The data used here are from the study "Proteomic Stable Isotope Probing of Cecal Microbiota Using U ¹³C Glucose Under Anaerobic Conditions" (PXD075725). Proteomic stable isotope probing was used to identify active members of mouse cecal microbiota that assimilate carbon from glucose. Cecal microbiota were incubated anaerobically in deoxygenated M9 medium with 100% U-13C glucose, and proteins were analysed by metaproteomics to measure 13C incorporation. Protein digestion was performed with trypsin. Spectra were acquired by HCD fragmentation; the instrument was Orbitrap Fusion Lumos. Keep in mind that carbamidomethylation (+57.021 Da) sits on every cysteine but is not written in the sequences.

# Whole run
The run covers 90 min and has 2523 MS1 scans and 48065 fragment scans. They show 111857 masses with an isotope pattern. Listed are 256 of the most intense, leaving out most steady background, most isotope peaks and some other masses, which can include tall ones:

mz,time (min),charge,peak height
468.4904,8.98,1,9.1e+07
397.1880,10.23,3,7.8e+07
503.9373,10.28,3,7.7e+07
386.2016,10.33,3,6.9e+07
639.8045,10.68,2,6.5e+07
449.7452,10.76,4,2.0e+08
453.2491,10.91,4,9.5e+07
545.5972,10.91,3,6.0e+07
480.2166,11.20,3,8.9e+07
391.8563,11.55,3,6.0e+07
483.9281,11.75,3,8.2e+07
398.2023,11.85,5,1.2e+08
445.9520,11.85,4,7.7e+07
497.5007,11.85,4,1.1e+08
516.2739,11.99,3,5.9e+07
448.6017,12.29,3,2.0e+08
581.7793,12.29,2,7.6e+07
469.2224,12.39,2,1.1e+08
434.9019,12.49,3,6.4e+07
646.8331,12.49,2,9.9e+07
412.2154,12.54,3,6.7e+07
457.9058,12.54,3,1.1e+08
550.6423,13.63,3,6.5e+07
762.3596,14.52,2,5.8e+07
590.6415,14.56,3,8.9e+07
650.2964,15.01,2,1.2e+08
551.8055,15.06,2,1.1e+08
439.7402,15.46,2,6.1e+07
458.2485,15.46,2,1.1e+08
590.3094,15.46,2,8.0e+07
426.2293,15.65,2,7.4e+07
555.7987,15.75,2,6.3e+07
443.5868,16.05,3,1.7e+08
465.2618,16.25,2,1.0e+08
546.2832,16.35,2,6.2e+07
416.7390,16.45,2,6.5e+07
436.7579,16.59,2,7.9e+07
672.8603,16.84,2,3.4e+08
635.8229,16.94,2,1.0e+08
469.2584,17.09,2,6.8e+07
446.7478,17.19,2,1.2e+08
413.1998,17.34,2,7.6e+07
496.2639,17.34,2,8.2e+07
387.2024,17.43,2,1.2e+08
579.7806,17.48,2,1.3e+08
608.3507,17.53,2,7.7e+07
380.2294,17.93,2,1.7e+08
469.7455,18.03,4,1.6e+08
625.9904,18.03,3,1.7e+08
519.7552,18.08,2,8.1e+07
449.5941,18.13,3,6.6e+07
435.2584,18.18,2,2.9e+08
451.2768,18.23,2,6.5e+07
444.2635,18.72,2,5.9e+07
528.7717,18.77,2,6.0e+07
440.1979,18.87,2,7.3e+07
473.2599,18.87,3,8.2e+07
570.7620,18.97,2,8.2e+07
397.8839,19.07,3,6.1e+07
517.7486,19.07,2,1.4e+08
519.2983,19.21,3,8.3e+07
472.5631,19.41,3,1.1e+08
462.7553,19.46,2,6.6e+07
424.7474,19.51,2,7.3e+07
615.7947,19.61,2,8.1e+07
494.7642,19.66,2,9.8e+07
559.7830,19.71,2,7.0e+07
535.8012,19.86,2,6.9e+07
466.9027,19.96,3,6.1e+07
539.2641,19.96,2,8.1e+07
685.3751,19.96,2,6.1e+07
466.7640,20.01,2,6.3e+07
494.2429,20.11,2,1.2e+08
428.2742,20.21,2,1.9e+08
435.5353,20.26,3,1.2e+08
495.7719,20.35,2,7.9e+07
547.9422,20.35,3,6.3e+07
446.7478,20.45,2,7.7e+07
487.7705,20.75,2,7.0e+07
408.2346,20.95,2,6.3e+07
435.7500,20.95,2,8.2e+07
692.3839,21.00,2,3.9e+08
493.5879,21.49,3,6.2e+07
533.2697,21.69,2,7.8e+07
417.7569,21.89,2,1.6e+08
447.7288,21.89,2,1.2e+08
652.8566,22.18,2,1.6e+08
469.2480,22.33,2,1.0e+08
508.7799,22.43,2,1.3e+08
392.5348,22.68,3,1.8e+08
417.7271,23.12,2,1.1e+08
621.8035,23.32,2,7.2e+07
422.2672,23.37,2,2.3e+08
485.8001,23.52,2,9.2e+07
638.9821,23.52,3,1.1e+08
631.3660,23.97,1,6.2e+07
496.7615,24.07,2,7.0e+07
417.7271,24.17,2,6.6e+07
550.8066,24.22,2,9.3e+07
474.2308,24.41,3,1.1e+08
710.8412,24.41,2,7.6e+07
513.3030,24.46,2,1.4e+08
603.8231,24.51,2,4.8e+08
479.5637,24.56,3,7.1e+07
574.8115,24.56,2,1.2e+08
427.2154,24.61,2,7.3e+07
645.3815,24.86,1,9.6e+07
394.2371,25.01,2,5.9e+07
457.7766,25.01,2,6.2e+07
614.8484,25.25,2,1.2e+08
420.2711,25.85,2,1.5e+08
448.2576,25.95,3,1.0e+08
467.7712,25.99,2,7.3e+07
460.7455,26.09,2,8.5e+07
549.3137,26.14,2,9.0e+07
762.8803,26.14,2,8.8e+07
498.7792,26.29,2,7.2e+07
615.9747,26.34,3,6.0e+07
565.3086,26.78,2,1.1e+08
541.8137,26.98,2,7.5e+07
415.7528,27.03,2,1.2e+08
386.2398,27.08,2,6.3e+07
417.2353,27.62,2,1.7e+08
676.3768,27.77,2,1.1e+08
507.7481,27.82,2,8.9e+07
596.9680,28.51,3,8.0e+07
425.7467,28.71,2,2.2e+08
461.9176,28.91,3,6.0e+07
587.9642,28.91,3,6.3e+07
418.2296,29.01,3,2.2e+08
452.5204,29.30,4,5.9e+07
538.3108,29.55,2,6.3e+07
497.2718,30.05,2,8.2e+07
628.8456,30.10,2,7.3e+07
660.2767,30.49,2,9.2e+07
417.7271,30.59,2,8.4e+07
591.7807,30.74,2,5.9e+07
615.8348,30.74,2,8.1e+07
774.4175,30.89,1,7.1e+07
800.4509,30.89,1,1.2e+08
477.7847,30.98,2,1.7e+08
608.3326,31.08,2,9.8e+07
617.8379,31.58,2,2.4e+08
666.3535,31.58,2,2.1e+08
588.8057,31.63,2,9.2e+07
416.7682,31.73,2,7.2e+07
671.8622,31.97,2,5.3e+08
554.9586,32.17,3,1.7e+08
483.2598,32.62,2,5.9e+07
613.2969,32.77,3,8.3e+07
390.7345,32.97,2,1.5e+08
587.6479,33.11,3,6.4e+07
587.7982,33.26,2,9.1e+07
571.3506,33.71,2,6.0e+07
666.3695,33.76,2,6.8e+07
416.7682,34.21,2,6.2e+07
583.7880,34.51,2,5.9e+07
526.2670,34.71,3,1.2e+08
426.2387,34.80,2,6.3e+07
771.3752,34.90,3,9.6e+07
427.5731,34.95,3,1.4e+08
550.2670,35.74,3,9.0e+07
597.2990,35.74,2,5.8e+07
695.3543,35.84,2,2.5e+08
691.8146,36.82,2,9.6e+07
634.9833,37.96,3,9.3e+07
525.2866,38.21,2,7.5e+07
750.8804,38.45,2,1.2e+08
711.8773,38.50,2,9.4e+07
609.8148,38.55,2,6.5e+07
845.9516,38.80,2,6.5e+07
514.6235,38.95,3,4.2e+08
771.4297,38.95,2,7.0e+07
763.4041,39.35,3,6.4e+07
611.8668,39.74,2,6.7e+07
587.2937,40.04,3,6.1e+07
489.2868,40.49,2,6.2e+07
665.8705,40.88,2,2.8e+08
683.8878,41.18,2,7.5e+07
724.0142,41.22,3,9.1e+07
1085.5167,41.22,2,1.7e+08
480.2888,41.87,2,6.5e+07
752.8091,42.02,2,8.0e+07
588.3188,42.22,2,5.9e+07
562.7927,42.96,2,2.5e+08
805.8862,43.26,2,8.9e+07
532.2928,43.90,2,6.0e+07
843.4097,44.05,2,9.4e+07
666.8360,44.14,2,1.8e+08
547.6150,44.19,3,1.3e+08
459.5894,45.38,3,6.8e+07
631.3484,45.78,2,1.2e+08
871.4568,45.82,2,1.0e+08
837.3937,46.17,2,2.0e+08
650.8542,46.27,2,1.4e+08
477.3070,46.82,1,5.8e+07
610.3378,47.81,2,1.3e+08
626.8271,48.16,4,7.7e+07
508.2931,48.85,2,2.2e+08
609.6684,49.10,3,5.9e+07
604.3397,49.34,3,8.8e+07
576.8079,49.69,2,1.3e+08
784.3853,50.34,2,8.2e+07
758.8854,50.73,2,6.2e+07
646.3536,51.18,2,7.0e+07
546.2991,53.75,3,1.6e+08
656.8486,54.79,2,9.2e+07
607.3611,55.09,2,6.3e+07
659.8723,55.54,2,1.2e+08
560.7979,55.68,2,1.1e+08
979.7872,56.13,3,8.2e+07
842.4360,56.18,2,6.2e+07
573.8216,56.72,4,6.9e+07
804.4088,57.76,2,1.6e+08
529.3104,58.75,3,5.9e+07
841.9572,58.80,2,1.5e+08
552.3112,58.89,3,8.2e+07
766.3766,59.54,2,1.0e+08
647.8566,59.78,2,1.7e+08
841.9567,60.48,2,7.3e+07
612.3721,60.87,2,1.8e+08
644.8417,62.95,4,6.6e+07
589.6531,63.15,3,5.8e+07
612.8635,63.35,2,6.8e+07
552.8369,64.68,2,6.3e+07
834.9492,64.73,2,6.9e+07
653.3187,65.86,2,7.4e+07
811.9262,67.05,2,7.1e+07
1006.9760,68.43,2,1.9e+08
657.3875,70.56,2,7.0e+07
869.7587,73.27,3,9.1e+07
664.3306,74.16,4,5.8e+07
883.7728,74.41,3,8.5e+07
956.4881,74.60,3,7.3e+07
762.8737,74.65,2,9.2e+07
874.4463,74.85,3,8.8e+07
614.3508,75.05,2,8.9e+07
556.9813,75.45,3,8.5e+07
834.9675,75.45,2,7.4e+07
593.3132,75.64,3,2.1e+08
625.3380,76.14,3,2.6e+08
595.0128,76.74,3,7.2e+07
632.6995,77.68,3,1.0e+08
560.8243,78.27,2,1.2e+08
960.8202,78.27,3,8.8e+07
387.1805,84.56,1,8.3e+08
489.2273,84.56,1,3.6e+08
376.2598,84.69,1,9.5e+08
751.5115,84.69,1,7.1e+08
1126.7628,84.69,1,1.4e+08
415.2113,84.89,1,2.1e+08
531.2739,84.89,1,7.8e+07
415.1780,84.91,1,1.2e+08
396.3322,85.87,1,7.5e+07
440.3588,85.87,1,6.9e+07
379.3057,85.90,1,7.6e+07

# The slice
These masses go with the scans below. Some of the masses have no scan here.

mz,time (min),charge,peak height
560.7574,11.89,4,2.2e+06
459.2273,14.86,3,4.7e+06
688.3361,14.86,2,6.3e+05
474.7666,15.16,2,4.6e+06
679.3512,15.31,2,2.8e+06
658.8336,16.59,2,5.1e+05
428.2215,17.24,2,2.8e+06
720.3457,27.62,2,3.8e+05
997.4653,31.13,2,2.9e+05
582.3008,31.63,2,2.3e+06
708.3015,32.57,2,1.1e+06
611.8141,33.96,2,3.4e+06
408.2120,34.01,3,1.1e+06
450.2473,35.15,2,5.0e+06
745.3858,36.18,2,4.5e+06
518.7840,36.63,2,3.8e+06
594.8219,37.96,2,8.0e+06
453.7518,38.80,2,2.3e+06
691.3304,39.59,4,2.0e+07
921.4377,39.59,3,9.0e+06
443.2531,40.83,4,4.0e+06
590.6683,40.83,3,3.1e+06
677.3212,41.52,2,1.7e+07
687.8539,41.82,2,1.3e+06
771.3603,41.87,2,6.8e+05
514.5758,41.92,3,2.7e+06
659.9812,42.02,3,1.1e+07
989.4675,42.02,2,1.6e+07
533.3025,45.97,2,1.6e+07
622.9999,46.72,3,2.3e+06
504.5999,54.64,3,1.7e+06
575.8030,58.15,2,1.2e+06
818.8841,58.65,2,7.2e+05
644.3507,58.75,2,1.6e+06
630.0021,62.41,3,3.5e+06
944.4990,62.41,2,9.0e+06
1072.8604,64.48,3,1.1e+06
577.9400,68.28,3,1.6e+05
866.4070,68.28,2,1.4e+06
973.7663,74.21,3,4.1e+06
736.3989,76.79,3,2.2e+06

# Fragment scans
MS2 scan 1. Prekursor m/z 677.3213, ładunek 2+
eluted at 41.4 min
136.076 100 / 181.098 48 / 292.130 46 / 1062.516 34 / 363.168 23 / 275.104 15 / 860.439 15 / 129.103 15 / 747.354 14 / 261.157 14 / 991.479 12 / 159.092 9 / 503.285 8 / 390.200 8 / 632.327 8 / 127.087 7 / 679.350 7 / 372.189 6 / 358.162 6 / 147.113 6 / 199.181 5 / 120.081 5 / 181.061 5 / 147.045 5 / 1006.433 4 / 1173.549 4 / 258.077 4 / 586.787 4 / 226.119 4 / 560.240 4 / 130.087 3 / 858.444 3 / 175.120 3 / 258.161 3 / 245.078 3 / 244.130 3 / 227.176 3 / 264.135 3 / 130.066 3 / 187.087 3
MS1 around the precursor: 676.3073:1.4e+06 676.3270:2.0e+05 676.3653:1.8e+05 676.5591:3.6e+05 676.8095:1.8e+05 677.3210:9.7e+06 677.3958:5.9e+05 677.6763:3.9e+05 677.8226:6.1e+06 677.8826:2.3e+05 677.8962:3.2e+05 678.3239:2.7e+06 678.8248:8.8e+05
Marked peaks: 147.113 [y_1], 261.157 [y_2], 390.200 [y_3], 503.285 [y_4], 632.327 [y_5], 747.354 [y_6], 860.439 [y_7], 991.479 [y_8], 1062.516 [y_9], 292.130 [b_2], 363.168 [b_3], 129.103 [y_1-H2O], 130.087 [y_1-NH3], 244.130 [y_2-NH3], 372.189 [y_3-H2O], 1173.549 [y_10-NH3], 586.787 [y_10-H2O++], 275.104 [b_2-NH3], 264.135 [a_2], 245.078 [internal DQ(+0.98)], 358.162 [internal LDQ(+0.98)], 136.076 [imm Y]
Peptide: YQAMLDQ(+0.98)LENK, probability 99%

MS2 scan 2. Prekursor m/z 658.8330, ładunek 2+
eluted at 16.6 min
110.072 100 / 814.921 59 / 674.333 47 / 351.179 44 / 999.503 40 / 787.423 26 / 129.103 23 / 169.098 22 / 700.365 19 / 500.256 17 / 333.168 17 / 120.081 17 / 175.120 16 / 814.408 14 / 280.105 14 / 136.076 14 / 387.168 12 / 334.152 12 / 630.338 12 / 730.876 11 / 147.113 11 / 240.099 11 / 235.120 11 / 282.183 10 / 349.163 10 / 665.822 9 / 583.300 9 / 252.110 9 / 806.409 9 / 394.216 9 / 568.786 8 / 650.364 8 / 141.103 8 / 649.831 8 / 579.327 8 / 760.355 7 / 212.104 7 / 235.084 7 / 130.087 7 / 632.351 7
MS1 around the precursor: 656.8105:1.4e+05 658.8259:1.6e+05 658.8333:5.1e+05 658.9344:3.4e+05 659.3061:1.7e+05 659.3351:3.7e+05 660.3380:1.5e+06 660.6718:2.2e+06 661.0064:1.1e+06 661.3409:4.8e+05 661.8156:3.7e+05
Marked peaks: -
Peptide: none found

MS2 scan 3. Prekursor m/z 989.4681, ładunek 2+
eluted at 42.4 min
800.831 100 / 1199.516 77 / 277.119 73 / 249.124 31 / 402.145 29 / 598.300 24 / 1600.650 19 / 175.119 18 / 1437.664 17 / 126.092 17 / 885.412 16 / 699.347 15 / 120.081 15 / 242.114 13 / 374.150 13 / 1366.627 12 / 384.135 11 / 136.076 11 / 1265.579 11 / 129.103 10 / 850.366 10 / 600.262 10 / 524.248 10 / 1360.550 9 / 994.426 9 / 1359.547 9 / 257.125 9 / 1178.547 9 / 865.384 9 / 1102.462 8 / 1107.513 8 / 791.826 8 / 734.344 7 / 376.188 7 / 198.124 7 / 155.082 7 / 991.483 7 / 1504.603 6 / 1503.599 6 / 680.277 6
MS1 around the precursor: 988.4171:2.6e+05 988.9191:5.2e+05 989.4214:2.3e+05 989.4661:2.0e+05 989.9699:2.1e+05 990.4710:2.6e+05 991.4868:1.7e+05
Marked peaks: 175.119 [y_1], 734.344 [y_6], 865.384 [y_7], 994.426 [y_8], 1107.513 [y_9], 1178.547 [y_10], 1265.579 [y_11], 1366.627 [y_12], 1437.664 [y_13], 257.125 [b_3], 524.248 [b_7-NH3]
Peptide: AANAGGVATSALEMTQNSER, probability 99%

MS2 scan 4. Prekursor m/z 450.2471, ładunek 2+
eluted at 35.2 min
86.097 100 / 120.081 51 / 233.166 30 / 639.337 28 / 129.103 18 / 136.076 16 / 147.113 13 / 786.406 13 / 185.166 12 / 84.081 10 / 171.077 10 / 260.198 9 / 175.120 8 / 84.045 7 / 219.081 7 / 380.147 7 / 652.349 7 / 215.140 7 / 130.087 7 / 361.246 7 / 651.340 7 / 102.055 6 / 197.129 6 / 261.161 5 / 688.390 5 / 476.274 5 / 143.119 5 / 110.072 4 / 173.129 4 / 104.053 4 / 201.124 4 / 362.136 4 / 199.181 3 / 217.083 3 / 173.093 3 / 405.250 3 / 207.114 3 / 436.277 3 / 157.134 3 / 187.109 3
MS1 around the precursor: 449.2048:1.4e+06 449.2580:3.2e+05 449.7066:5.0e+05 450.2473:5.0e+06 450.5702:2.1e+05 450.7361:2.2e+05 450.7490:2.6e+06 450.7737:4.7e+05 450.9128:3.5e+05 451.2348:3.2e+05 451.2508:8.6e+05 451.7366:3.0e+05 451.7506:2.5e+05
Marked peaks: 147.113 [y_1], 260.198 [y_2], 361.246 [y_3], 476.274 [y_4], 639.337 [y_5], 786.406 [y_6], 261.161 [b_2], 129.103 [y_1-H2O], 130.087 [y_1-NH3], 233.166 [a_2], 197.129 [internal TI-H2O], 215.140 [internal TI], 217.083 [internal DT], 362.136 [internal YDT-H2O], 380.147 [internal YDT], 84.081 [imm K-NH3], 86.097 [imm L/I], 120.081 [imm F], 136.076 [imm Y]
Peptide: LFYDTIK, probability 95%

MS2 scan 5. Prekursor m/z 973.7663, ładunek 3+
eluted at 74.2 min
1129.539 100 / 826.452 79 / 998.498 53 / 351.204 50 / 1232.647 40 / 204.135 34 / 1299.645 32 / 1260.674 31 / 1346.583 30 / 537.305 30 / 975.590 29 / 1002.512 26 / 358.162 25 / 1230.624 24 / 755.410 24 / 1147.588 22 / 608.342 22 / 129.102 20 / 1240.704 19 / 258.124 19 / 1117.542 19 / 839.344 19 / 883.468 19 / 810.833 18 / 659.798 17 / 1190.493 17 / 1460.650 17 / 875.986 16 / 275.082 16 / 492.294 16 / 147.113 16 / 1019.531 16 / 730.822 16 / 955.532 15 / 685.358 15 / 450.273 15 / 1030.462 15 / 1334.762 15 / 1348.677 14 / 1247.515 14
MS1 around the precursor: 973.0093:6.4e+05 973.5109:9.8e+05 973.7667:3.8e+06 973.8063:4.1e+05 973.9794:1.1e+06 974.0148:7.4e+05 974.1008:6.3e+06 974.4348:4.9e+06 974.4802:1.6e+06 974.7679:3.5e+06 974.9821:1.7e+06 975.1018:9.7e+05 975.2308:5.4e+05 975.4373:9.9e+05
Marked peaks: 147.113 [y_1], 204.135 [y_2], 351.204 [y_3], 450.273 [y_4], 537.305 [y_5], 608.342 [y_6], 755.410 [y_7], 883.468 [y_8], 998.498 [y_9], 1129.539 [y_10], 1299.645 [y_12], 1030.462 [b_9], 1190.493 [b_10], 1247.515 [b_11], 1346.583 [b_12], 730.822 [b_13++], 810.833 [b_14++], 839.344 [b_15++], 129.102 [y_1-H2O], 275.082 [internal NC]
Peptide: IGQSTEHNYCGVNCGIMDQFASVFGK, probability 99%

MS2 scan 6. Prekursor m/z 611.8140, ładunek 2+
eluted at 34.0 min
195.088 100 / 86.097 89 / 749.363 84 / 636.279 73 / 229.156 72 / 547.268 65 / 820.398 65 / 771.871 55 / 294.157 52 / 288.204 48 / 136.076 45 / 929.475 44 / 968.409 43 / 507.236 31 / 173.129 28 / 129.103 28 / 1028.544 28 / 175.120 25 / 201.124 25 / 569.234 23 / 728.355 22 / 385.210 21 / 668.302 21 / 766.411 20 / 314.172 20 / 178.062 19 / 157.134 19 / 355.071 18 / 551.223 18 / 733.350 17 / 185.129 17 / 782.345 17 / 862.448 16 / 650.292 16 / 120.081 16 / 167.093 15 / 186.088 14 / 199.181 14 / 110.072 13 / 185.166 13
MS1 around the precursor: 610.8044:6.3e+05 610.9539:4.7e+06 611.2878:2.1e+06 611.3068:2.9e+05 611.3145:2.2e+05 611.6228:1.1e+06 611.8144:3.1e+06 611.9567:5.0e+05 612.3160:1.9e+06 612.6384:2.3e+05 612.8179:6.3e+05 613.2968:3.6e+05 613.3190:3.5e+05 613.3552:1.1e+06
Marked peaks: 175.120 [y_1], 288.204 [y_2], 766.411 [y_6], 929.475 [y_7], 1028.544 [y_8], 195.088 [b_2], 294.157 [b_3], 820.398 [b_7], 167.093 [a_2], 86.097 [imm L/I], 110.072 [imm H], 136.076 [imm Y]
Peptide: GHVYSIYDLR, probability 99%

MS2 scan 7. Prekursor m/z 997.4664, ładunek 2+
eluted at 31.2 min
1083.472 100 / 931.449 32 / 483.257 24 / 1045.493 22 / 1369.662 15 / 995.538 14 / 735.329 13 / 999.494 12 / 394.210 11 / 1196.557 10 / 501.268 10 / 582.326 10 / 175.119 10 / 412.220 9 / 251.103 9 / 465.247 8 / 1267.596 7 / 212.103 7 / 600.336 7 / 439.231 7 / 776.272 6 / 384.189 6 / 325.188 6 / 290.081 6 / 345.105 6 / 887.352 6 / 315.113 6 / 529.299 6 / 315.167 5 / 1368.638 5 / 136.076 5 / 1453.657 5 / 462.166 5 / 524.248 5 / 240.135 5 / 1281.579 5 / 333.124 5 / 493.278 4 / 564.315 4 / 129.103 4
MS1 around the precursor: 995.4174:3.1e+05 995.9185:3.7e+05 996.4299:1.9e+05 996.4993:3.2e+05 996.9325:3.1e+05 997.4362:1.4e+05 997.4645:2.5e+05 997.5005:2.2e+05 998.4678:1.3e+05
Compared with scan 3, this peptide measures about 16.00 Da heavier. Recurring here: that scan's y_1. Shifted by that mass: that scan's y_11 to 1281.579, y_13 to 1453.657.
Marked peaks: 175.119 [y_1], 1281.579 [y_11], 1453.657 [y_13], 524.248 [b_7-NH3]
Peptide: AANAGGVATSALEM(+15.99)TQNSER, probability 60%

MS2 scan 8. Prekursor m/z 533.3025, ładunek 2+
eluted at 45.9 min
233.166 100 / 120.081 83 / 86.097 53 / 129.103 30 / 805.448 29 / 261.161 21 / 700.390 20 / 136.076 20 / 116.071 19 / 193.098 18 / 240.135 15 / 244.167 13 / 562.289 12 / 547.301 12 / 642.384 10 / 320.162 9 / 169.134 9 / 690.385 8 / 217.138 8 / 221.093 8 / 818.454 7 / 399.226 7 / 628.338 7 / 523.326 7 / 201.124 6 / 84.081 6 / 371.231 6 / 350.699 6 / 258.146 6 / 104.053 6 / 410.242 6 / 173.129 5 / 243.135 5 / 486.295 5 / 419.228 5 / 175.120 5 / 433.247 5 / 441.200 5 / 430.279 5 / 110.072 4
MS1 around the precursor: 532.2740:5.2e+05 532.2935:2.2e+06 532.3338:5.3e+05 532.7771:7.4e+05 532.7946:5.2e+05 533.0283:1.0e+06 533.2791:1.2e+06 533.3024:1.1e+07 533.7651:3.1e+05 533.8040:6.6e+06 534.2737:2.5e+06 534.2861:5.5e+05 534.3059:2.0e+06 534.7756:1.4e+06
Marked peaks: 116.071 [y_1], 244.167 [y_2], 486.295 [y_4], 642.384 [y_6], 805.448 [y_7], 261.161 [b_2], 233.166 [a_2], 193.098 [internal YG-CO], 221.093 [internal YG], 240.135 [internal EK-H2O], 243.135 [internal LE], 258.146 [internal EK], 320.162 [internal YGV], 371.231 [internal LEK], 399.226 [internal GVLE], 433.247 [internal IYGV], 84.081 [imm K-NH3], 86.097 [imm L/I], 120.081 [imm F], 136.076 [imm Y]
Peptide: FIYGVLEKP, probability 98%

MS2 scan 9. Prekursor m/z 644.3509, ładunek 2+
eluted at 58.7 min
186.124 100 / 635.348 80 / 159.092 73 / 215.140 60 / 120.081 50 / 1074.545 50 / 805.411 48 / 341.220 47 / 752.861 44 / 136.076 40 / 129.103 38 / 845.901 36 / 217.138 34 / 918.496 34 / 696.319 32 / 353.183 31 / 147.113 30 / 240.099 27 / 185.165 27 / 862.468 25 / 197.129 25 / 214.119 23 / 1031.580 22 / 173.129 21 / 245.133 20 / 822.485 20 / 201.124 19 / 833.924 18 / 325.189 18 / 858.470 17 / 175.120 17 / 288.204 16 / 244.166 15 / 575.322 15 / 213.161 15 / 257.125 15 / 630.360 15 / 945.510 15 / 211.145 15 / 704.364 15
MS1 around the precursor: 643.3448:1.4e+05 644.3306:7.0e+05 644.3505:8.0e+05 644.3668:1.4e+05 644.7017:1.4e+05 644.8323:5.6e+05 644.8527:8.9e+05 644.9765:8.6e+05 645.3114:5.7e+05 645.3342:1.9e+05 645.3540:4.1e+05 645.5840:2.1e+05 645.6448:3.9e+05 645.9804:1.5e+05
Marked peaks: 147.113 [y_1], 575.322 [y_4], 704.364 [y_5], 805.411 [y_6], 918.496 [y_7], 1031.580 [y_8], 257.125 [b_2], 129.103 [y_1-H2O], 240.099 [b_2-NH3], 353.183 [b_3-NH3], 635.348 [p-H2O++], 159.092 [imm W]
Peptide: QQILTEWLEK, probability 99%

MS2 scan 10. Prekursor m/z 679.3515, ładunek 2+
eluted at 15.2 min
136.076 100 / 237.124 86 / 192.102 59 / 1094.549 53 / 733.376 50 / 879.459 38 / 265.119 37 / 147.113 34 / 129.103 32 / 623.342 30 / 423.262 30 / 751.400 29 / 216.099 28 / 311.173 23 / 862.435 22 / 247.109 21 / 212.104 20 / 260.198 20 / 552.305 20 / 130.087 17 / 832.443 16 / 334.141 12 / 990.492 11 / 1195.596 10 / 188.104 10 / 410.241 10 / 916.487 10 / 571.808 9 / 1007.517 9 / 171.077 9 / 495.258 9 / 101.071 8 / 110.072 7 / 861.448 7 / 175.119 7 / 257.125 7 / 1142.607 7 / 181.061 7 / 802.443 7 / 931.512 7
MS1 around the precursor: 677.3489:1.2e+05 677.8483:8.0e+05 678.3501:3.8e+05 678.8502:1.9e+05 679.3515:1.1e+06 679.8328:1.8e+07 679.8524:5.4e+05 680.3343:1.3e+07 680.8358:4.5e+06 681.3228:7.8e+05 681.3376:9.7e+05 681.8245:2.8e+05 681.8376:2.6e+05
Marked peaks: 147.113 [y_1], 733.376 [y_7], 832.443 [y_8], 931.512 [y_9], 1142.607 [y_11], 571.808 [y_11++], 216.099 [b_2], 129.103 [y_1-H2O], 130.087 [y_1-NH3], 188.104 [a_2]
Peptide: NTPNVVPTESTAK, probability 90%

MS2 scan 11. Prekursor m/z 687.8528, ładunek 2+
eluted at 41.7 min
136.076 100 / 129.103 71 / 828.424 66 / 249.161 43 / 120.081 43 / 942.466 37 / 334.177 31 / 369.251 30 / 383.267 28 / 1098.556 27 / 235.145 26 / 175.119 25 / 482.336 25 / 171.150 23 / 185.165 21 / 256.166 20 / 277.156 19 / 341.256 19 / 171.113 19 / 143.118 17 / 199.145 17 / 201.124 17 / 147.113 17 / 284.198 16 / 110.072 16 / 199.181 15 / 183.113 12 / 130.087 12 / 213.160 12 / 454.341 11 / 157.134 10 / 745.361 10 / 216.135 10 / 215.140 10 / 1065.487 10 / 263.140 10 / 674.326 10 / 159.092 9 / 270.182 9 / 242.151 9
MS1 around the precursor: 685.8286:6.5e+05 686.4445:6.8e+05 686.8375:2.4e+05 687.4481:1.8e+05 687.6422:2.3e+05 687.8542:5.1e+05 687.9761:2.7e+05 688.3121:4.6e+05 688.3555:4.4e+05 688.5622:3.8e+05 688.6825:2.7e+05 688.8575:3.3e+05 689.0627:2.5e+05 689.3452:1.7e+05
Marked peaks: 175.119 [y_1], 828.424 [y_7], 942.466 [y_8], 1098.556 [y_10], 277.156 [b_2], 334.177 [b_3], 249.161 [a_2], 136.076 [imm Y]
Peptide: LYGVNPENALER, probability 80%

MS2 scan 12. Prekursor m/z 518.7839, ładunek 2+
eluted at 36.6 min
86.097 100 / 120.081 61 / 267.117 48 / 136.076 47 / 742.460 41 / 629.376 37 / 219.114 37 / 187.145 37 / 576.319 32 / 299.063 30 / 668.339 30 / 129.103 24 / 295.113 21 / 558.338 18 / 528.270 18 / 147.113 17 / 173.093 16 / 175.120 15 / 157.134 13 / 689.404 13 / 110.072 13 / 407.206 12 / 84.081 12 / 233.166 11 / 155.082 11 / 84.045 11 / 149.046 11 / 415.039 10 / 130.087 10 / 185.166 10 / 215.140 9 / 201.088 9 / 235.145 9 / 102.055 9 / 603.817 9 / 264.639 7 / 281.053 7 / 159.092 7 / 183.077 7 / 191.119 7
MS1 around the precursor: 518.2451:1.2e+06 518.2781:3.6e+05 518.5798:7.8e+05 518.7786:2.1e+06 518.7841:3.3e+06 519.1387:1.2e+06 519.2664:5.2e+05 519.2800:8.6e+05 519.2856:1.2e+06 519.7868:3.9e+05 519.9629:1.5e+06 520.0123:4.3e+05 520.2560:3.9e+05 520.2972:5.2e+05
Marked peaks: 175.120 [y_1], 558.338 [y_5], 629.376 [y_6], 742.460 [y_7], 295.113 [b_2], 267.117 [a_2], 86.097 [imm L/I], 136.076 [imm Y]
Peptide: YMIAGNVLR, probability 99%

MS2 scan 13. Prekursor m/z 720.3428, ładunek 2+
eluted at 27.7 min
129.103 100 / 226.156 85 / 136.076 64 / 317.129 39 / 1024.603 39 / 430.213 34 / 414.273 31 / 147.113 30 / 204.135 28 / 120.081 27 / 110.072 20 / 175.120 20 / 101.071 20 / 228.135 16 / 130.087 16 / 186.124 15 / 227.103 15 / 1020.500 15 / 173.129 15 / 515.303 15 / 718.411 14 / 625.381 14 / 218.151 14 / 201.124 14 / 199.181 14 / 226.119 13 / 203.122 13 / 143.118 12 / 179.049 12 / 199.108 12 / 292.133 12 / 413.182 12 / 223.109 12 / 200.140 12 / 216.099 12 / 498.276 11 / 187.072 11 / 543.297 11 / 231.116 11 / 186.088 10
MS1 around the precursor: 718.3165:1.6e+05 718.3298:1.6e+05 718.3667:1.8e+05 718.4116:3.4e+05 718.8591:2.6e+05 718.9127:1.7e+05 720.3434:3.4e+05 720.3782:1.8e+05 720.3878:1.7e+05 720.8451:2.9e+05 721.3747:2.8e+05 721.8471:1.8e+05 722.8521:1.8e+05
Marked peaks: 147.113 [y_1], 204.135 [y_2], 1020.500 [y_9], 186.088 [b_2], 129.103 [y_1-H2O], 130.087 [y_1-NH3], 186.124 [y_2-H2O], 101.071 [a_1], 136.076 [imm Y]
Peptide: QGYAPQDIAYEGK, probability 65%

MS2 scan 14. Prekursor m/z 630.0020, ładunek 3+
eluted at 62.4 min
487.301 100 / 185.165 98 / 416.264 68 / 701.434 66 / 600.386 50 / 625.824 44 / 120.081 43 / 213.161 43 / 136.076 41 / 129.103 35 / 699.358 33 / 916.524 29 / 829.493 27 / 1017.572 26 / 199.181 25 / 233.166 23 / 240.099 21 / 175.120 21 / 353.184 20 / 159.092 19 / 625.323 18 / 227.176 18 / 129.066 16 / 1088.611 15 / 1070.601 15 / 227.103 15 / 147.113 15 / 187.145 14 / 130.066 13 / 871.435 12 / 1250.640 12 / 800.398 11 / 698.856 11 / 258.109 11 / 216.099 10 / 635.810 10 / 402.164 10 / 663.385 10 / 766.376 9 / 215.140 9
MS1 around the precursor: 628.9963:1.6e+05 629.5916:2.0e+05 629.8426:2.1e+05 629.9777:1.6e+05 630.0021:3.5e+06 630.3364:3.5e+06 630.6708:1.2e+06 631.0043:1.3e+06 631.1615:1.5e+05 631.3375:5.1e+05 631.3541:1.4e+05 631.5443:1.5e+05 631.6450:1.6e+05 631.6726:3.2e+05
Marked peaks: 175.120 [y_1], 416.264 [y_4], 487.301 [y_5], 600.386 [y_6], 701.434 [y_7], 829.493 [y_8], 916.524 [y_9], 1017.572 [y_10], 1088.611 [y_11], 213.161 [b_2], 800.398 [b_8], 871.435 [b_9], 1070.601 [y_11-H2O], 185.165 [a_2], 129.066 [internal GA], 187.145 [internal TL-CO], 215.140 [internal TL], 216.099 [internal SQ], 159.092 [imm W]
Peptide: VLGGADTWATSQTLAGAIR, probability 99%

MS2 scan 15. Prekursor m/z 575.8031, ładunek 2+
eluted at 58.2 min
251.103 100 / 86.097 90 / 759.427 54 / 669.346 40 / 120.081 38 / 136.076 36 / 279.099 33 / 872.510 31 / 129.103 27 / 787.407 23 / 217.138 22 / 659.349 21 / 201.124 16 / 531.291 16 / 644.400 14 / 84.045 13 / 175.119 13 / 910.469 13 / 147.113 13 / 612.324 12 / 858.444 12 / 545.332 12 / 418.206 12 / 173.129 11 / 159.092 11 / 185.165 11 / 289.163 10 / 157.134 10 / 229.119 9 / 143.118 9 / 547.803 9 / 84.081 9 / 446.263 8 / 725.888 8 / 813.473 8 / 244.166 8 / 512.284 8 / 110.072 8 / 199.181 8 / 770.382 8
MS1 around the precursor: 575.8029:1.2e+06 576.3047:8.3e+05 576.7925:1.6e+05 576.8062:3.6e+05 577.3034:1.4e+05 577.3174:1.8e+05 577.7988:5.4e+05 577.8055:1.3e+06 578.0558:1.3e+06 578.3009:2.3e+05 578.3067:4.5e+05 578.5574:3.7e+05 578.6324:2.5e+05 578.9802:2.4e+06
Marked peaks: 147.113 [y_1], 446.263 [y_4], 545.332 [y_5], 644.400 [y_6], 759.427 [y_7], 872.510 [y_8], 279.099 [b_2], 129.103 [y_1-H2O], 201.124 [y_2-NH3], 251.103 [a_2], 229.119 [internal ID], 84.081 [imm K-NH3], 86.097 [imm L/I], 136.076 [imm Y]
Peptide: DYIDVVDLAK, probability 99%

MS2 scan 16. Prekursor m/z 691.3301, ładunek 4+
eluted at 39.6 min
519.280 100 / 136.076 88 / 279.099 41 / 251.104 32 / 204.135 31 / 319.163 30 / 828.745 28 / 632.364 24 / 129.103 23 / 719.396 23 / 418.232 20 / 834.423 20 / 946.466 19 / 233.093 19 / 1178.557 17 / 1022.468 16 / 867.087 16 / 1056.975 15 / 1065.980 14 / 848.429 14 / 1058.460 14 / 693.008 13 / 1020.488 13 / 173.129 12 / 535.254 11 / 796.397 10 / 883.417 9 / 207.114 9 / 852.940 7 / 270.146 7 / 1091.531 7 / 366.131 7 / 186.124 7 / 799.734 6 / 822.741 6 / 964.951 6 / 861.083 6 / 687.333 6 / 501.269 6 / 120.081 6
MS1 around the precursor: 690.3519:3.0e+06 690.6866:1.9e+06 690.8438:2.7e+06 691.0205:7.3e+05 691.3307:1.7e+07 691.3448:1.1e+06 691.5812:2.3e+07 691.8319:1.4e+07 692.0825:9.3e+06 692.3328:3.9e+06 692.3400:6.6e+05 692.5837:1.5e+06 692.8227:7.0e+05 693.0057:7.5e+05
Marked peaks: 204.135 [y_2], 319.163 [y_3], 418.232 [y_4], 519.280 [y_5], 632.364 [y_6], 719.396 [y_7], 834.423 [y_8], 1020.488 [y_10], 1091.531 [y_11], 1178.557 [y_12], 796.397 [y_16++], 852.940 [y_17++], 799.734 [y_23+++], 828.745 [y_24+++], 867.087 [y_25+++], 279.099 [b_2], 366.131 [b_3], 964.951 [b_18++], 1022.468 [b_19++], 1065.980 [b_20++], 129.103 [y_1-H2O], 186.124 [y_2-H2O], 501.269 [y_5-H2O], 1056.975 [b_20-H2O++], 251.104 [a_2], 136.076 [imm Y]
Peptide: YDSSQGKYELADKVSAGEDSITVDGK, probability 75%

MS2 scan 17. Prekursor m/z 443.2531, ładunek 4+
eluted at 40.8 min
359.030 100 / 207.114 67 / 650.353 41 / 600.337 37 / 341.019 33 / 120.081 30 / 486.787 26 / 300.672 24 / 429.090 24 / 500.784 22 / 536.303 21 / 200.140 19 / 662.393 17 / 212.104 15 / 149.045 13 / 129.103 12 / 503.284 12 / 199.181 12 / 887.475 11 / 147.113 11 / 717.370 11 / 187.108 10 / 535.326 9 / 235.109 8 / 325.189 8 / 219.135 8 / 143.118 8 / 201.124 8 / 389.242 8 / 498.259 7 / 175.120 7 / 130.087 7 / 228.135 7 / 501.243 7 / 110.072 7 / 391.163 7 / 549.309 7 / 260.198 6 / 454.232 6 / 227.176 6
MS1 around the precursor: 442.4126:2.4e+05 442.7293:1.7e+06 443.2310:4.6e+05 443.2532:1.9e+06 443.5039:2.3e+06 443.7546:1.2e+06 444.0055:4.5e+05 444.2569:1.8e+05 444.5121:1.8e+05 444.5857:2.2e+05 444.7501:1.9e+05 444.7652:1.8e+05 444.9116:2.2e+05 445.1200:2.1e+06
Marked peaks: 147.113 [y_1], 389.242 [y_3], 503.284 [y_4], 600.337 [y_5], 300.672 [y_5++], 201.124 [b_2], 717.370 [b_6], 887.475 [b_8], 500.784 [b_9++], 536.303 [b_10++], 129.103 [y_1-H2O], 130.087 [y_1-NH3], 325.189 [internal PNL], 454.232 [internal PNLE], 110.072 [imm H]
Peptide: ISHIEHIGIAVPNLEK, probability 99%

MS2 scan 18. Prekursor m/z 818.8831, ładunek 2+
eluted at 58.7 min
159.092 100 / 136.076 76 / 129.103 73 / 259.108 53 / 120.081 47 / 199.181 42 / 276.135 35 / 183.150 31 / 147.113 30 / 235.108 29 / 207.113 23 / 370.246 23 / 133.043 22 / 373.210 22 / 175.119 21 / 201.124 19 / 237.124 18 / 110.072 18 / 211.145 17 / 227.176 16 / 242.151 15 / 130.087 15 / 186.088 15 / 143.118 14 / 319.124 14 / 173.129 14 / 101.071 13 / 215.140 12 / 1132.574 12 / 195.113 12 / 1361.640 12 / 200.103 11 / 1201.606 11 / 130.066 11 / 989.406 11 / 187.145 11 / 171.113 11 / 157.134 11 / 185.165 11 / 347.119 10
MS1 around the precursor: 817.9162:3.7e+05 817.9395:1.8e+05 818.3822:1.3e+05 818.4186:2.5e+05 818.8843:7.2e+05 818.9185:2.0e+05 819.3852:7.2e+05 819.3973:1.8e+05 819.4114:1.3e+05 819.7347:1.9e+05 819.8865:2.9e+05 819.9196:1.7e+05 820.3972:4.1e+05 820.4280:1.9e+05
Marked peaks: 276.135 [y_2], 370.246 [b_3], 1201.606 [b_10], 1361.640 [b_11], 101.071 [imm Q], 120.081 [imm F], 133.043 [imm C(cam)], 159.092 [imm W]
Peptide: KIQPICFENACWA, probability 70%

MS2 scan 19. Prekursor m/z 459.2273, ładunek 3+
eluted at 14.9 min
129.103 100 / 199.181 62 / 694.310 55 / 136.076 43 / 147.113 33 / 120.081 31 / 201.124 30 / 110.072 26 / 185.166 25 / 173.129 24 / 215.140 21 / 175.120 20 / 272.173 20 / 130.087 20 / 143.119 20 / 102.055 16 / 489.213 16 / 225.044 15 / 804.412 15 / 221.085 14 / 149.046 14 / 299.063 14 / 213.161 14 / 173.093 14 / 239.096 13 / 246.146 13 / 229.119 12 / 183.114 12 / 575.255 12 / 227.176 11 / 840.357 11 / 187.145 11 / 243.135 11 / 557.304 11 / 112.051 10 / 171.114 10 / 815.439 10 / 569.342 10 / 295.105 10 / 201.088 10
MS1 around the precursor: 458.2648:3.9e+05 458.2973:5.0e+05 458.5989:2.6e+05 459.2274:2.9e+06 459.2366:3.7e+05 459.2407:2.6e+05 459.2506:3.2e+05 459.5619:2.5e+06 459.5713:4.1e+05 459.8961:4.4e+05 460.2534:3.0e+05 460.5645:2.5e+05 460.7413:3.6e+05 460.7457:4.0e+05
Marked peaks: 147.113 [y_1], 840.357 [y_7], 489.213 [y_8++], 575.255 [y_10++], 227.176 [b_2], 129.103 [y_1-H2O], 130.087 [y_1-NH3], 199.181 [a_2], 110.072 [imm H], 120.081 [imm F]
Peptide: IITAHSDSPCFK, probability 90%

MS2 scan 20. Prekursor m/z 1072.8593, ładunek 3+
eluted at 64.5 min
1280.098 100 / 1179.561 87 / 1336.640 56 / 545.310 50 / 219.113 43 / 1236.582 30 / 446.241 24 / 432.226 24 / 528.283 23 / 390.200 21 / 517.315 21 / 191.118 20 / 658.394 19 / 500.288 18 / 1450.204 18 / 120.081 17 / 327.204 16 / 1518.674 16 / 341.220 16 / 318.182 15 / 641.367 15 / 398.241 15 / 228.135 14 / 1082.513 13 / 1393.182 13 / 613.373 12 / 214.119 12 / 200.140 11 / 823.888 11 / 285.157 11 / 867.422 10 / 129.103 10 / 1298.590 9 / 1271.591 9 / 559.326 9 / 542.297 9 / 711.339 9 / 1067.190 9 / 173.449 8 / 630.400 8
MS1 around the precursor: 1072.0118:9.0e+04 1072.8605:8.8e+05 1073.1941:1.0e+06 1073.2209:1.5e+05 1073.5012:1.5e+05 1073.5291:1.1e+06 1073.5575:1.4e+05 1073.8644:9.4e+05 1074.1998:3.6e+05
Marked peaks: 390.200 [y_3], 867.422 [y_8], 1082.513 [y_10], 1298.590 [y_12], 1518.674 [y_14], 823.888 [y_15++], 1179.561 [y_22++], 1236.582 [y_23++], 1280.098 [y_24++], 1336.640 [y_25++], 1393.182 [y_26++], 1450.204 [y_27++], 219.113 [b_2], 318.182 [b_3], 432.226 [b_4], 545.310 [b_5], 658.394 [b_6], 129.103 [y_1-H2O], 542.297 [y_5-H2O], 1271.591 [y_24-NH3++], 528.283 [b_5-NH3], 641.367 [b_6-NH3], 191.118 [a_2], 517.315 [a_5], 630.400 [a_6], 1067.190 [p-NH3+++], 200.140 [internal NL-CO], 214.119 [internal VN], 228.135 [internal NL], 285.157 [internal AVN], 327.204 [internal VNL], 341.220 [internal NLI], 398.241 [internal AVNL], 120.081 [imm F]
Peptide: FAVNLISNPDTDVAIKGYTDNTGSYAVNEK, probability 90%

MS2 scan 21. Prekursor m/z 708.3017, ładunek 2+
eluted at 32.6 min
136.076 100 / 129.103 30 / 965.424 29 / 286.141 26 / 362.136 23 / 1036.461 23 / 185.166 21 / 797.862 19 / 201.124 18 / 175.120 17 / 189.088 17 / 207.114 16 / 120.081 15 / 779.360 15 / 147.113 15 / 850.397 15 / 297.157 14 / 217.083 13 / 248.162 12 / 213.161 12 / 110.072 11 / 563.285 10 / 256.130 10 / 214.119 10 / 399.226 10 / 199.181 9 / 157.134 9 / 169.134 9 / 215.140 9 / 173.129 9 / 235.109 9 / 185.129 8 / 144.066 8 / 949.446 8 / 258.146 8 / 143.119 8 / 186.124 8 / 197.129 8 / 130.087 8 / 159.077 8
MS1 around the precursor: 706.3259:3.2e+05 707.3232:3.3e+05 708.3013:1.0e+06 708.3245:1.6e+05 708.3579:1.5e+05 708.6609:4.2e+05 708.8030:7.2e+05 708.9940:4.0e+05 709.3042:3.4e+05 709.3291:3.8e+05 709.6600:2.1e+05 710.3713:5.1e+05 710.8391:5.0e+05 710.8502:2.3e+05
Marked peaks: 147.113 [y_1], 248.162 [y_2], 563.285 [y_4], 779.360 [y_6], 850.397 [y_7], 965.424 [y_8], 1036.461 [y_9], 217.083 [b_2], 129.103 [y_1-H2O], 130.087 [y_1-NH3], 362.136 [b_3-H2O], 189.088 [a_2], 159.077 [internal AS], 207.114 [internal YA-CO], 235.109 [internal YA], 136.076 [imm Y]
Peptide: DTYADASEWETK, probability 99%

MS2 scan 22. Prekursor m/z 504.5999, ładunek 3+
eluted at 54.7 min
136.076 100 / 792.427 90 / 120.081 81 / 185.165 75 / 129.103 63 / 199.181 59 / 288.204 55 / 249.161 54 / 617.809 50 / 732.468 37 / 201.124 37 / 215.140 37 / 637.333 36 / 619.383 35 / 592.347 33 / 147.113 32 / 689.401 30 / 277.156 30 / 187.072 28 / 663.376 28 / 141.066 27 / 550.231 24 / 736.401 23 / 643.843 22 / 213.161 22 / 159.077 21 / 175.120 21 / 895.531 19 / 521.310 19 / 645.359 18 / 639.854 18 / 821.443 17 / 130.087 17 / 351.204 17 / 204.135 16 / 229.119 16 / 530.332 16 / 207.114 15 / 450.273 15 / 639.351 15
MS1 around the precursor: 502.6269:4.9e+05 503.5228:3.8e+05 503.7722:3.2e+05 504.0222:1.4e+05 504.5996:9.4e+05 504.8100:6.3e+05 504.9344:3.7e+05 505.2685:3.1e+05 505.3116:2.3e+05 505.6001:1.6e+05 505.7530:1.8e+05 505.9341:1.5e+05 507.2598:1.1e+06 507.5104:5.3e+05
Marked peaks: 175.120 [y_1], 288.204 [y_2], 637.333 [y_5], 736.401 [y_6], 187.072 [b_2], 159.077 [a_2], 120.081 [imm F], 136.076 [imm Y]
Peptide: ADAYINKVFSDLR, probability 90%

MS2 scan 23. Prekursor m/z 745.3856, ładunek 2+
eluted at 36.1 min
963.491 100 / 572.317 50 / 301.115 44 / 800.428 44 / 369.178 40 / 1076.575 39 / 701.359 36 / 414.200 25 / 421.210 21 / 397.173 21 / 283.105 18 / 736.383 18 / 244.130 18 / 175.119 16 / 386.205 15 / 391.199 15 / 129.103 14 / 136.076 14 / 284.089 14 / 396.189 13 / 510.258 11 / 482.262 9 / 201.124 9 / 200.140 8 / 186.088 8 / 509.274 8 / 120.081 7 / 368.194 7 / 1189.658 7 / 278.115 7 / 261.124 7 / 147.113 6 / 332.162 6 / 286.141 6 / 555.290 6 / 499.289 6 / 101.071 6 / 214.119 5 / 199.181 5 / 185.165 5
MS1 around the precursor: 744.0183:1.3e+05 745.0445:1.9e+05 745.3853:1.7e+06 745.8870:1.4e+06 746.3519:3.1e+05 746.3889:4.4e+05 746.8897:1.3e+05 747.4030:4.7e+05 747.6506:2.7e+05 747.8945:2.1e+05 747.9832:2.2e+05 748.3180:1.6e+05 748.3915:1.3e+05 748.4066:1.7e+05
Marked peaks: 175.119 [y_1], 572.317 [y_5], 701.359 [y_6], 800.428 [y_7], 963.491 [y_8], 1076.575 [y_9], 1189.658 [y_10], 186.088 [b_2], 301.115 [b_3], 414.200 [b_4], 555.290 [y_5-NH3], 283.105 [b_3-H2O], 284.089 [b_3-NH3], 396.189 [b_4-H2O], 397.173 [b_4-NH3], 509.274 [b_5-H2O], 510.258 [b_5-NH3], 101.071 [a_1], 386.205 [a_4], 736.383 [p-H2O++], 286.141 [internal GDI], 136.076 [imm Y]
Peptide: QGDIIYVEPNSVR, probability 99%

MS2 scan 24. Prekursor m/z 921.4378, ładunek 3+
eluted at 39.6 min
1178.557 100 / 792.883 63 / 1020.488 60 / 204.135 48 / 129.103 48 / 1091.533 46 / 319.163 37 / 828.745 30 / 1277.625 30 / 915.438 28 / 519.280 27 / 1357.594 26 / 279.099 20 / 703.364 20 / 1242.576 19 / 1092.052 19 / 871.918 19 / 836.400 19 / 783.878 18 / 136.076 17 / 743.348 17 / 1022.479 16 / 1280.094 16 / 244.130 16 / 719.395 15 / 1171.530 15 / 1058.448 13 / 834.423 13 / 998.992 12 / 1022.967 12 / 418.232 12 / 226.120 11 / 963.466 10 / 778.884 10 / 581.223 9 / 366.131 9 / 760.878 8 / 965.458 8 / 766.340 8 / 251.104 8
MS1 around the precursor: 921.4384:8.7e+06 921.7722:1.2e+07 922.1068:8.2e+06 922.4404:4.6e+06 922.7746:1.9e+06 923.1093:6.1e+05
Marked peaks: 204.135 [y_2], 319.163 [y_3], 418.232 [y_4], 519.280 [y_5], 719.395 [y_7], 834.423 [y_8], 963.466 [y_9], 1020.488 [y_10], 1091.533 [y_11], 1178.557 [y_12], 1277.625 [y_13], 703.364 [y_14++], 760.878 [y_15++], 998.992 [y_19++], 828.745 [y_24+++], 279.099 [b_2], 366.131 [b_3], 581.223 [b_5], 766.340 [b_7], 1058.448 [b_9], 1171.530 [b_10], 1242.576 [b_11], 1357.594 [b_12], 743.348 [b_13++], 792.883 [b_14++], 836.400 [b_15++], 871.918 [b_16++], 1280.094 [b_24++], 129.103 [y_1-H2O], 783.878 [b_14-H2O++], 251.104 [a_2], 915.438 [p-H2O+++], 244.130 [internal DK], 136.076 [imm Y]
Peptide: YDSSQGKYELADKVSAGEDSITVDGK, probability 75%

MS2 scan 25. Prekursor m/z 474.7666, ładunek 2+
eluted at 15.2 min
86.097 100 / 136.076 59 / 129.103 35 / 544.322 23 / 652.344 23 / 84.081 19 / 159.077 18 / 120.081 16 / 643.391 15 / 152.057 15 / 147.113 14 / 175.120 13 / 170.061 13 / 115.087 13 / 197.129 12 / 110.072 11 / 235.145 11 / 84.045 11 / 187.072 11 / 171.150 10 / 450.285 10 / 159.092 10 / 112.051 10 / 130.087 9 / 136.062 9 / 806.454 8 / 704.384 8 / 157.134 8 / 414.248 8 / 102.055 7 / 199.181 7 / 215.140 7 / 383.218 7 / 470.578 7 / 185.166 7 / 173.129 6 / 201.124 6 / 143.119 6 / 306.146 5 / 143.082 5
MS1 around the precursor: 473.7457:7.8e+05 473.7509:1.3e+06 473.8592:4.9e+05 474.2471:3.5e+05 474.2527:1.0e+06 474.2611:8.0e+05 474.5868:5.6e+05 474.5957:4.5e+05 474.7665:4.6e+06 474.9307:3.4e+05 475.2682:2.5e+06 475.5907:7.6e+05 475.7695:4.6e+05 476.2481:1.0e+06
Marked peaks: 175.120 [y_1], 544.322 [y_4], 643.391 [y_5], 806.454 [y_6], 143.082 [b_2], 306.146 [b_3], 115.087 [a_2], 84.045 [imm Q-NH3], 86.097 [imm L/I], 136.076 [imm Y]
Peptide: AAYVQQLR, probability 95%

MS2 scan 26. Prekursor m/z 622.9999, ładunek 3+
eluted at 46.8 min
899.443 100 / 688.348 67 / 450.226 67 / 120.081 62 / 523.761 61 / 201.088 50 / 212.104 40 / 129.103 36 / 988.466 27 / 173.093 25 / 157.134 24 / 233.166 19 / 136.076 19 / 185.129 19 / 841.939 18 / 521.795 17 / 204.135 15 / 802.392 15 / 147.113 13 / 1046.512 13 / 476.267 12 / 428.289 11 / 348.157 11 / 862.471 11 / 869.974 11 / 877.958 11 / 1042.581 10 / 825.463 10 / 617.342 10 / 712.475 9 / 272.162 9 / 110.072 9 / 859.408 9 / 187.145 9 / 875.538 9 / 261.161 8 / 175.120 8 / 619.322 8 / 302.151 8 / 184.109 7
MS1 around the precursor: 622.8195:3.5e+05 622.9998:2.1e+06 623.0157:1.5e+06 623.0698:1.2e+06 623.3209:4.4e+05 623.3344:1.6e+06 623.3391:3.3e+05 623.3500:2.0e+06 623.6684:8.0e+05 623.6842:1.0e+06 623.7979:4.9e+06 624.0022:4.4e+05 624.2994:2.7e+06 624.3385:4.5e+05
Marked peaks: 147.113 [y_1], 428.289 [y_4], 712.475 [y_7], 875.538 [y_8], 841.939 [y_15++], 185.129 [b_2], 272.162 [b_3], 129.103 [y_1-H2O], 157.134 [a_2], 136.076 [imm Y]
Peptide: IASDAYEELYGVKPAIK, probability 90%
Probably co-isolated: AEFPNPDGMLR/2 at m/z 623.80, with 175.120 [y_1], 201.088 [b_2], 348.157 [b_3], 476.267 [y_4], 688.348 [y_6], 802.392 [y_7], 899.443 [y_8], 1046.512 [y_9]

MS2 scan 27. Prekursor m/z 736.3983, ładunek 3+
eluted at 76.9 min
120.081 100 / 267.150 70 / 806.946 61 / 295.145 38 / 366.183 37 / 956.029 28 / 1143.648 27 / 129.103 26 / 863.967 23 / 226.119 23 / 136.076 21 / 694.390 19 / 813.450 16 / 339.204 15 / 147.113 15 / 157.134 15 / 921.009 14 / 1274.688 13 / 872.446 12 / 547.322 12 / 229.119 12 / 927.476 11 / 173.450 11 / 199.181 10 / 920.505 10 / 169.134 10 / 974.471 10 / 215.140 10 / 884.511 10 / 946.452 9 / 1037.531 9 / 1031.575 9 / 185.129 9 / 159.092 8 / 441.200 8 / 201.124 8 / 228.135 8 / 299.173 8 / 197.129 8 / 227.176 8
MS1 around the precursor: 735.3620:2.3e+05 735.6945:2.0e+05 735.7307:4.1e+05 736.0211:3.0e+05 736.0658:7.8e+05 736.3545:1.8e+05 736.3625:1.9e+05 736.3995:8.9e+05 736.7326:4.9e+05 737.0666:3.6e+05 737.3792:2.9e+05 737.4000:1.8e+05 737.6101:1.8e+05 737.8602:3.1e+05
Marked peaks: -
Peptide: unknown

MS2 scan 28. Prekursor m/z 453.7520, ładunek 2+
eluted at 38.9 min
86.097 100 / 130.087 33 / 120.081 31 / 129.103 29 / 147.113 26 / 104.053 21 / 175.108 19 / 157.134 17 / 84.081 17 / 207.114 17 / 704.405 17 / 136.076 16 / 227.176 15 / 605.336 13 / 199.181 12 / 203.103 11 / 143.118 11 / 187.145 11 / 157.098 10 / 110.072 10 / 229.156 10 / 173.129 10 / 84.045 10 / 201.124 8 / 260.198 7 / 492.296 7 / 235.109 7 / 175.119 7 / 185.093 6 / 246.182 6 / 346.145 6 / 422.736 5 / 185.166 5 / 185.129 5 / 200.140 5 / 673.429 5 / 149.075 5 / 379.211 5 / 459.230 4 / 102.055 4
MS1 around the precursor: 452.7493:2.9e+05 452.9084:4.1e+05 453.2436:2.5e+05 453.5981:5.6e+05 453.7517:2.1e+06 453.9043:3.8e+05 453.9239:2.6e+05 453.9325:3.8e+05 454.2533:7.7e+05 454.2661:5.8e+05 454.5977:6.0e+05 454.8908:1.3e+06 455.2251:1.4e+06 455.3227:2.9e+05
Marked peaks: 147.113 [y_1], 246.182 [y_2], 605.336 [y_5], 704.405 [y_6], 203.103 [b_2], 129.103 [y_1-H2O], 130.087 [y_1-NH3], 229.156 [y_2-NH3], 185.093 [b_2-H2O], 175.108 [a_2], 173.129 [internal TV-CO], 201.124 [internal TV], 346.145 [internal VMD], 459.230 [internal VMDL], 84.081 [imm K-NH3], 86.097 [imm L/I], 104.053 [imm M]
Peptide: TTVMDLVK, probability 99%

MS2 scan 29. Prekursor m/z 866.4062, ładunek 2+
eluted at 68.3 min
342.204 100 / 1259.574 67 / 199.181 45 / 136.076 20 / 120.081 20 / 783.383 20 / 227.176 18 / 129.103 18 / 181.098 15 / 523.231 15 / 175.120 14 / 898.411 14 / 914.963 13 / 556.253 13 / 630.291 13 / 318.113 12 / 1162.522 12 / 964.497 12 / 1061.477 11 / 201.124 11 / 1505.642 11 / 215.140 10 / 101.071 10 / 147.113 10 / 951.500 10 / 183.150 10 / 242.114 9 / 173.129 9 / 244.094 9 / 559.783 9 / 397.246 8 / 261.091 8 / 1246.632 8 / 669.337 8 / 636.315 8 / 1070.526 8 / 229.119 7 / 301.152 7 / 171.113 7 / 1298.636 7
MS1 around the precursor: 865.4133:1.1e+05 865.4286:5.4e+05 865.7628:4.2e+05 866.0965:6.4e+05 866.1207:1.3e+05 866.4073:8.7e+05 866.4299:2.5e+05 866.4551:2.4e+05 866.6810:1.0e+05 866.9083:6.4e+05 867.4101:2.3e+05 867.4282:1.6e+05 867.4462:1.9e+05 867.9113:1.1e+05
Marked peaks: 175.120 [y_1], 523.231 [y_4], 636.315 [y_5], 783.383 [y_6], 898.411 [y_7], 1061.477 [y_8], 1162.522 [y_9], 1259.574 [y_10], 630.291 [y_10++], 1505.642 [y_12], 227.176 [b_2], 342.204 [b_3], 199.181 [a_2], 201.124 [internal ID-CO], 215.140 [internal IT], 229.119 [internal ID], 120.081 [imm F], 136.076 [imm Y]
Peptide: IIDMPTYDFITCSR, probability 99%

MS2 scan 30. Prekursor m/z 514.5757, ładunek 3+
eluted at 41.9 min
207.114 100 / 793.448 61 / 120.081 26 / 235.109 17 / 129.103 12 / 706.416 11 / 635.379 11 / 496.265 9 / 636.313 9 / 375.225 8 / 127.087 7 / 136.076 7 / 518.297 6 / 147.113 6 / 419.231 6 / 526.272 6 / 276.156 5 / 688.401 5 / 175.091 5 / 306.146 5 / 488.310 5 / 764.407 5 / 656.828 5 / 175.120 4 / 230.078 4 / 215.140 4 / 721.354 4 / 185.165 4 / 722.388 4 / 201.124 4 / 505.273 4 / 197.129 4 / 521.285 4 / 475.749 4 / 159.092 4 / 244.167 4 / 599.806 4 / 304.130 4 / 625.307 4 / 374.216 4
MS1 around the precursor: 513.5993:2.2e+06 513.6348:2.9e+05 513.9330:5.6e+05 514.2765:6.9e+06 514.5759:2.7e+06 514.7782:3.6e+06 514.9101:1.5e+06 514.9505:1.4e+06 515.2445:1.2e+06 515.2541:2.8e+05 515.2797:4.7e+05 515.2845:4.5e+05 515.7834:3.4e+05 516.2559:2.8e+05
Marked peaks: 175.120 [y_1], 374.216 [y_3], 521.285 [y_4], 636.313 [y_5], 764.407 [y_6], 475.749 [y_7++], 526.272 [y_8++], 599.806 [y_9++], 656.828 [y_10++], 230.078 [b_2], 120.081 [imm F], 159.092 [imm W]
Peptide: DNNFTWKDFQAR, probability 99%

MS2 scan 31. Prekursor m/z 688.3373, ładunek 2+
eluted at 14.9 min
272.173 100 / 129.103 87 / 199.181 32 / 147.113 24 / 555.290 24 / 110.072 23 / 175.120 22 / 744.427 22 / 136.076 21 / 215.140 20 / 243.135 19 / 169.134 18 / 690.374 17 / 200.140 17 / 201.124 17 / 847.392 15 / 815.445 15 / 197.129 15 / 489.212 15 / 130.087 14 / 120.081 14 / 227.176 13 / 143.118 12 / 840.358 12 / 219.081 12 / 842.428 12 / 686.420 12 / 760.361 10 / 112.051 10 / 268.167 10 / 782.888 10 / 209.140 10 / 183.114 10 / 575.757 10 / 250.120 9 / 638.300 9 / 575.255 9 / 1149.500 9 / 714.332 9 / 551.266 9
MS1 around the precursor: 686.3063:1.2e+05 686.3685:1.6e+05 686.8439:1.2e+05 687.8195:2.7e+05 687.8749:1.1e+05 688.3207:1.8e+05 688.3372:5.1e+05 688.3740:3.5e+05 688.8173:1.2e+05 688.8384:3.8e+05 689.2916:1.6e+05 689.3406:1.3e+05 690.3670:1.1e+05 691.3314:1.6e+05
Same neutral mass as scan 19, at another charge and at about the same time. Shared peaks include that scan's b_2, y_1, y_7, y_8++ and y_10++.
Marked peaks: 147.113 [y_1], 551.266 [y_4], 638.300 [y_5], 840.358 [y_7], 489.212 [y_8++], 1149.500 [y_10], 575.255 [y_10++], 227.176 [b_2], 129.103 [y_1-H2O], 130.087 [y_1-NH3], 199.181 [a_2], 110.072 [imm H], 120.081 [imm F], 575.757 [y_10++ iso1]
Peptide: IITAHSDSPCFK, probability 99%

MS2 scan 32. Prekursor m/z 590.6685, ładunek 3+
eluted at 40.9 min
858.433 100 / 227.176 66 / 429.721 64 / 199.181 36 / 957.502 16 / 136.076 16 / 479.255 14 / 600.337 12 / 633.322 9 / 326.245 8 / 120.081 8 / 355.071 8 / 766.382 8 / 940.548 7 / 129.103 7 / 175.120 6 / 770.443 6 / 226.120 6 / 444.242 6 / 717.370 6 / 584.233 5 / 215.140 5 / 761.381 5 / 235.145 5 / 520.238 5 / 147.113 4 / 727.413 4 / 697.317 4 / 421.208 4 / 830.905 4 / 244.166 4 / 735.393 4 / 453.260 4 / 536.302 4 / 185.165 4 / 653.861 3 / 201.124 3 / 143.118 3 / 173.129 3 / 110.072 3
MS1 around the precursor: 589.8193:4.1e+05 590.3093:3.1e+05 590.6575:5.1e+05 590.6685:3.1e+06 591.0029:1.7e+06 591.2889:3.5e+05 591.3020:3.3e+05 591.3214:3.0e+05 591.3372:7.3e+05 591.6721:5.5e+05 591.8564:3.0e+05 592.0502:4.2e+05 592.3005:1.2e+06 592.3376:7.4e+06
The same neutral mass as scan 17, in a different charge state and at about the same time. Shared peaks include that scan's b_2, b_6, b_10++, y_1 and y_5.
Marked peaks: 147.113 [y_1], 600.337 [y_5], 770.443 [y_7], 940.548 [y_9], 201.124 [b_2], 717.370 [b_6], 444.242 [b_8++], 536.302 [b_10++], 129.103 [y_1-H2O], 173.129 [a_2], 110.072 [imm H]
Peptide: ISHIEHIGIAVPNLEK, probability 90%

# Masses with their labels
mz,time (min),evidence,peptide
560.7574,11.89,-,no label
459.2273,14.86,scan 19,IITAHSDSPCFK
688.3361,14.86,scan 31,IITAHSDSPCFK
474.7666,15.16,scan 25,AAYVQQLR
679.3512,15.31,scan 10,NTPNVVPTESTAK
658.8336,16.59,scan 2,no label
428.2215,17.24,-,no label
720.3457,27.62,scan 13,QGYAPQDIAYEGK (uncertain)
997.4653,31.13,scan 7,AANAGGVATSALEM(+15.99)TQNSER (uncertain)
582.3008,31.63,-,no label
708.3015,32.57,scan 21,DTYADASEWETK
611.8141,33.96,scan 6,GHVYSIYDLR
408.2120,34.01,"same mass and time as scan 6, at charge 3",GHVYSIYDLR
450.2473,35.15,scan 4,LFYDTIK
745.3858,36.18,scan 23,QGDIIYVEPNSVR
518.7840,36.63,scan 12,YMIAGNVLR
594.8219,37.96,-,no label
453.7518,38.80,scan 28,TTVMDLVK
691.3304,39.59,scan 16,YDSSQGKYELADKVSAGEDSITVDGK (uncertain)
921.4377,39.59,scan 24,YDSSQGKYELADKVSAGEDSITVDGK (uncertain)
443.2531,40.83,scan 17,ISHIEHIGIAVPNLEK
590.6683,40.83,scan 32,ISHIEHIGIAVPNLEK
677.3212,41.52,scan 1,YQAMLDQ(+0.98)LENK
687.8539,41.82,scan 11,LYGVNPENALER (uncertain)
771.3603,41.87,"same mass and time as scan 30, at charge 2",DNNFTWKDFQAR
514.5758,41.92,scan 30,DNNFTWKDFQAR
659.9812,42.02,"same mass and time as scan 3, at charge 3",AANAGGVATSALEMTQNSER
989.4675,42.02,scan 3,AANAGGVATSALEMTQNSER
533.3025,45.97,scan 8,FIYGVLEKP
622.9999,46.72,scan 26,IASDAYEELYGVKPAIK
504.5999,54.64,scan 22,ADAYINKVFSDLR
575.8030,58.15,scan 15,DYIDVVDLAK
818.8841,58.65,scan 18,KIQPICFENACWA (uncertain)
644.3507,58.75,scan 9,QQILTEWLEK
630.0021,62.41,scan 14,VLGGADTWATSQTLAGAIR
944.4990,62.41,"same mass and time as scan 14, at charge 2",VLGGADTWATSQTLAGAIR
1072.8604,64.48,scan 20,FAVNLISNPDTDVAIKGYTDNTGSYAVNEK
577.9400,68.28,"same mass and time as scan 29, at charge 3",IIDMPTYDFITCSR
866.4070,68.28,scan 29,IIDMPTYDFITCSR
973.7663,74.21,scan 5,IGQSTEHNYCGVNCGIMDQFASVFGK
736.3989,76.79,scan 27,no label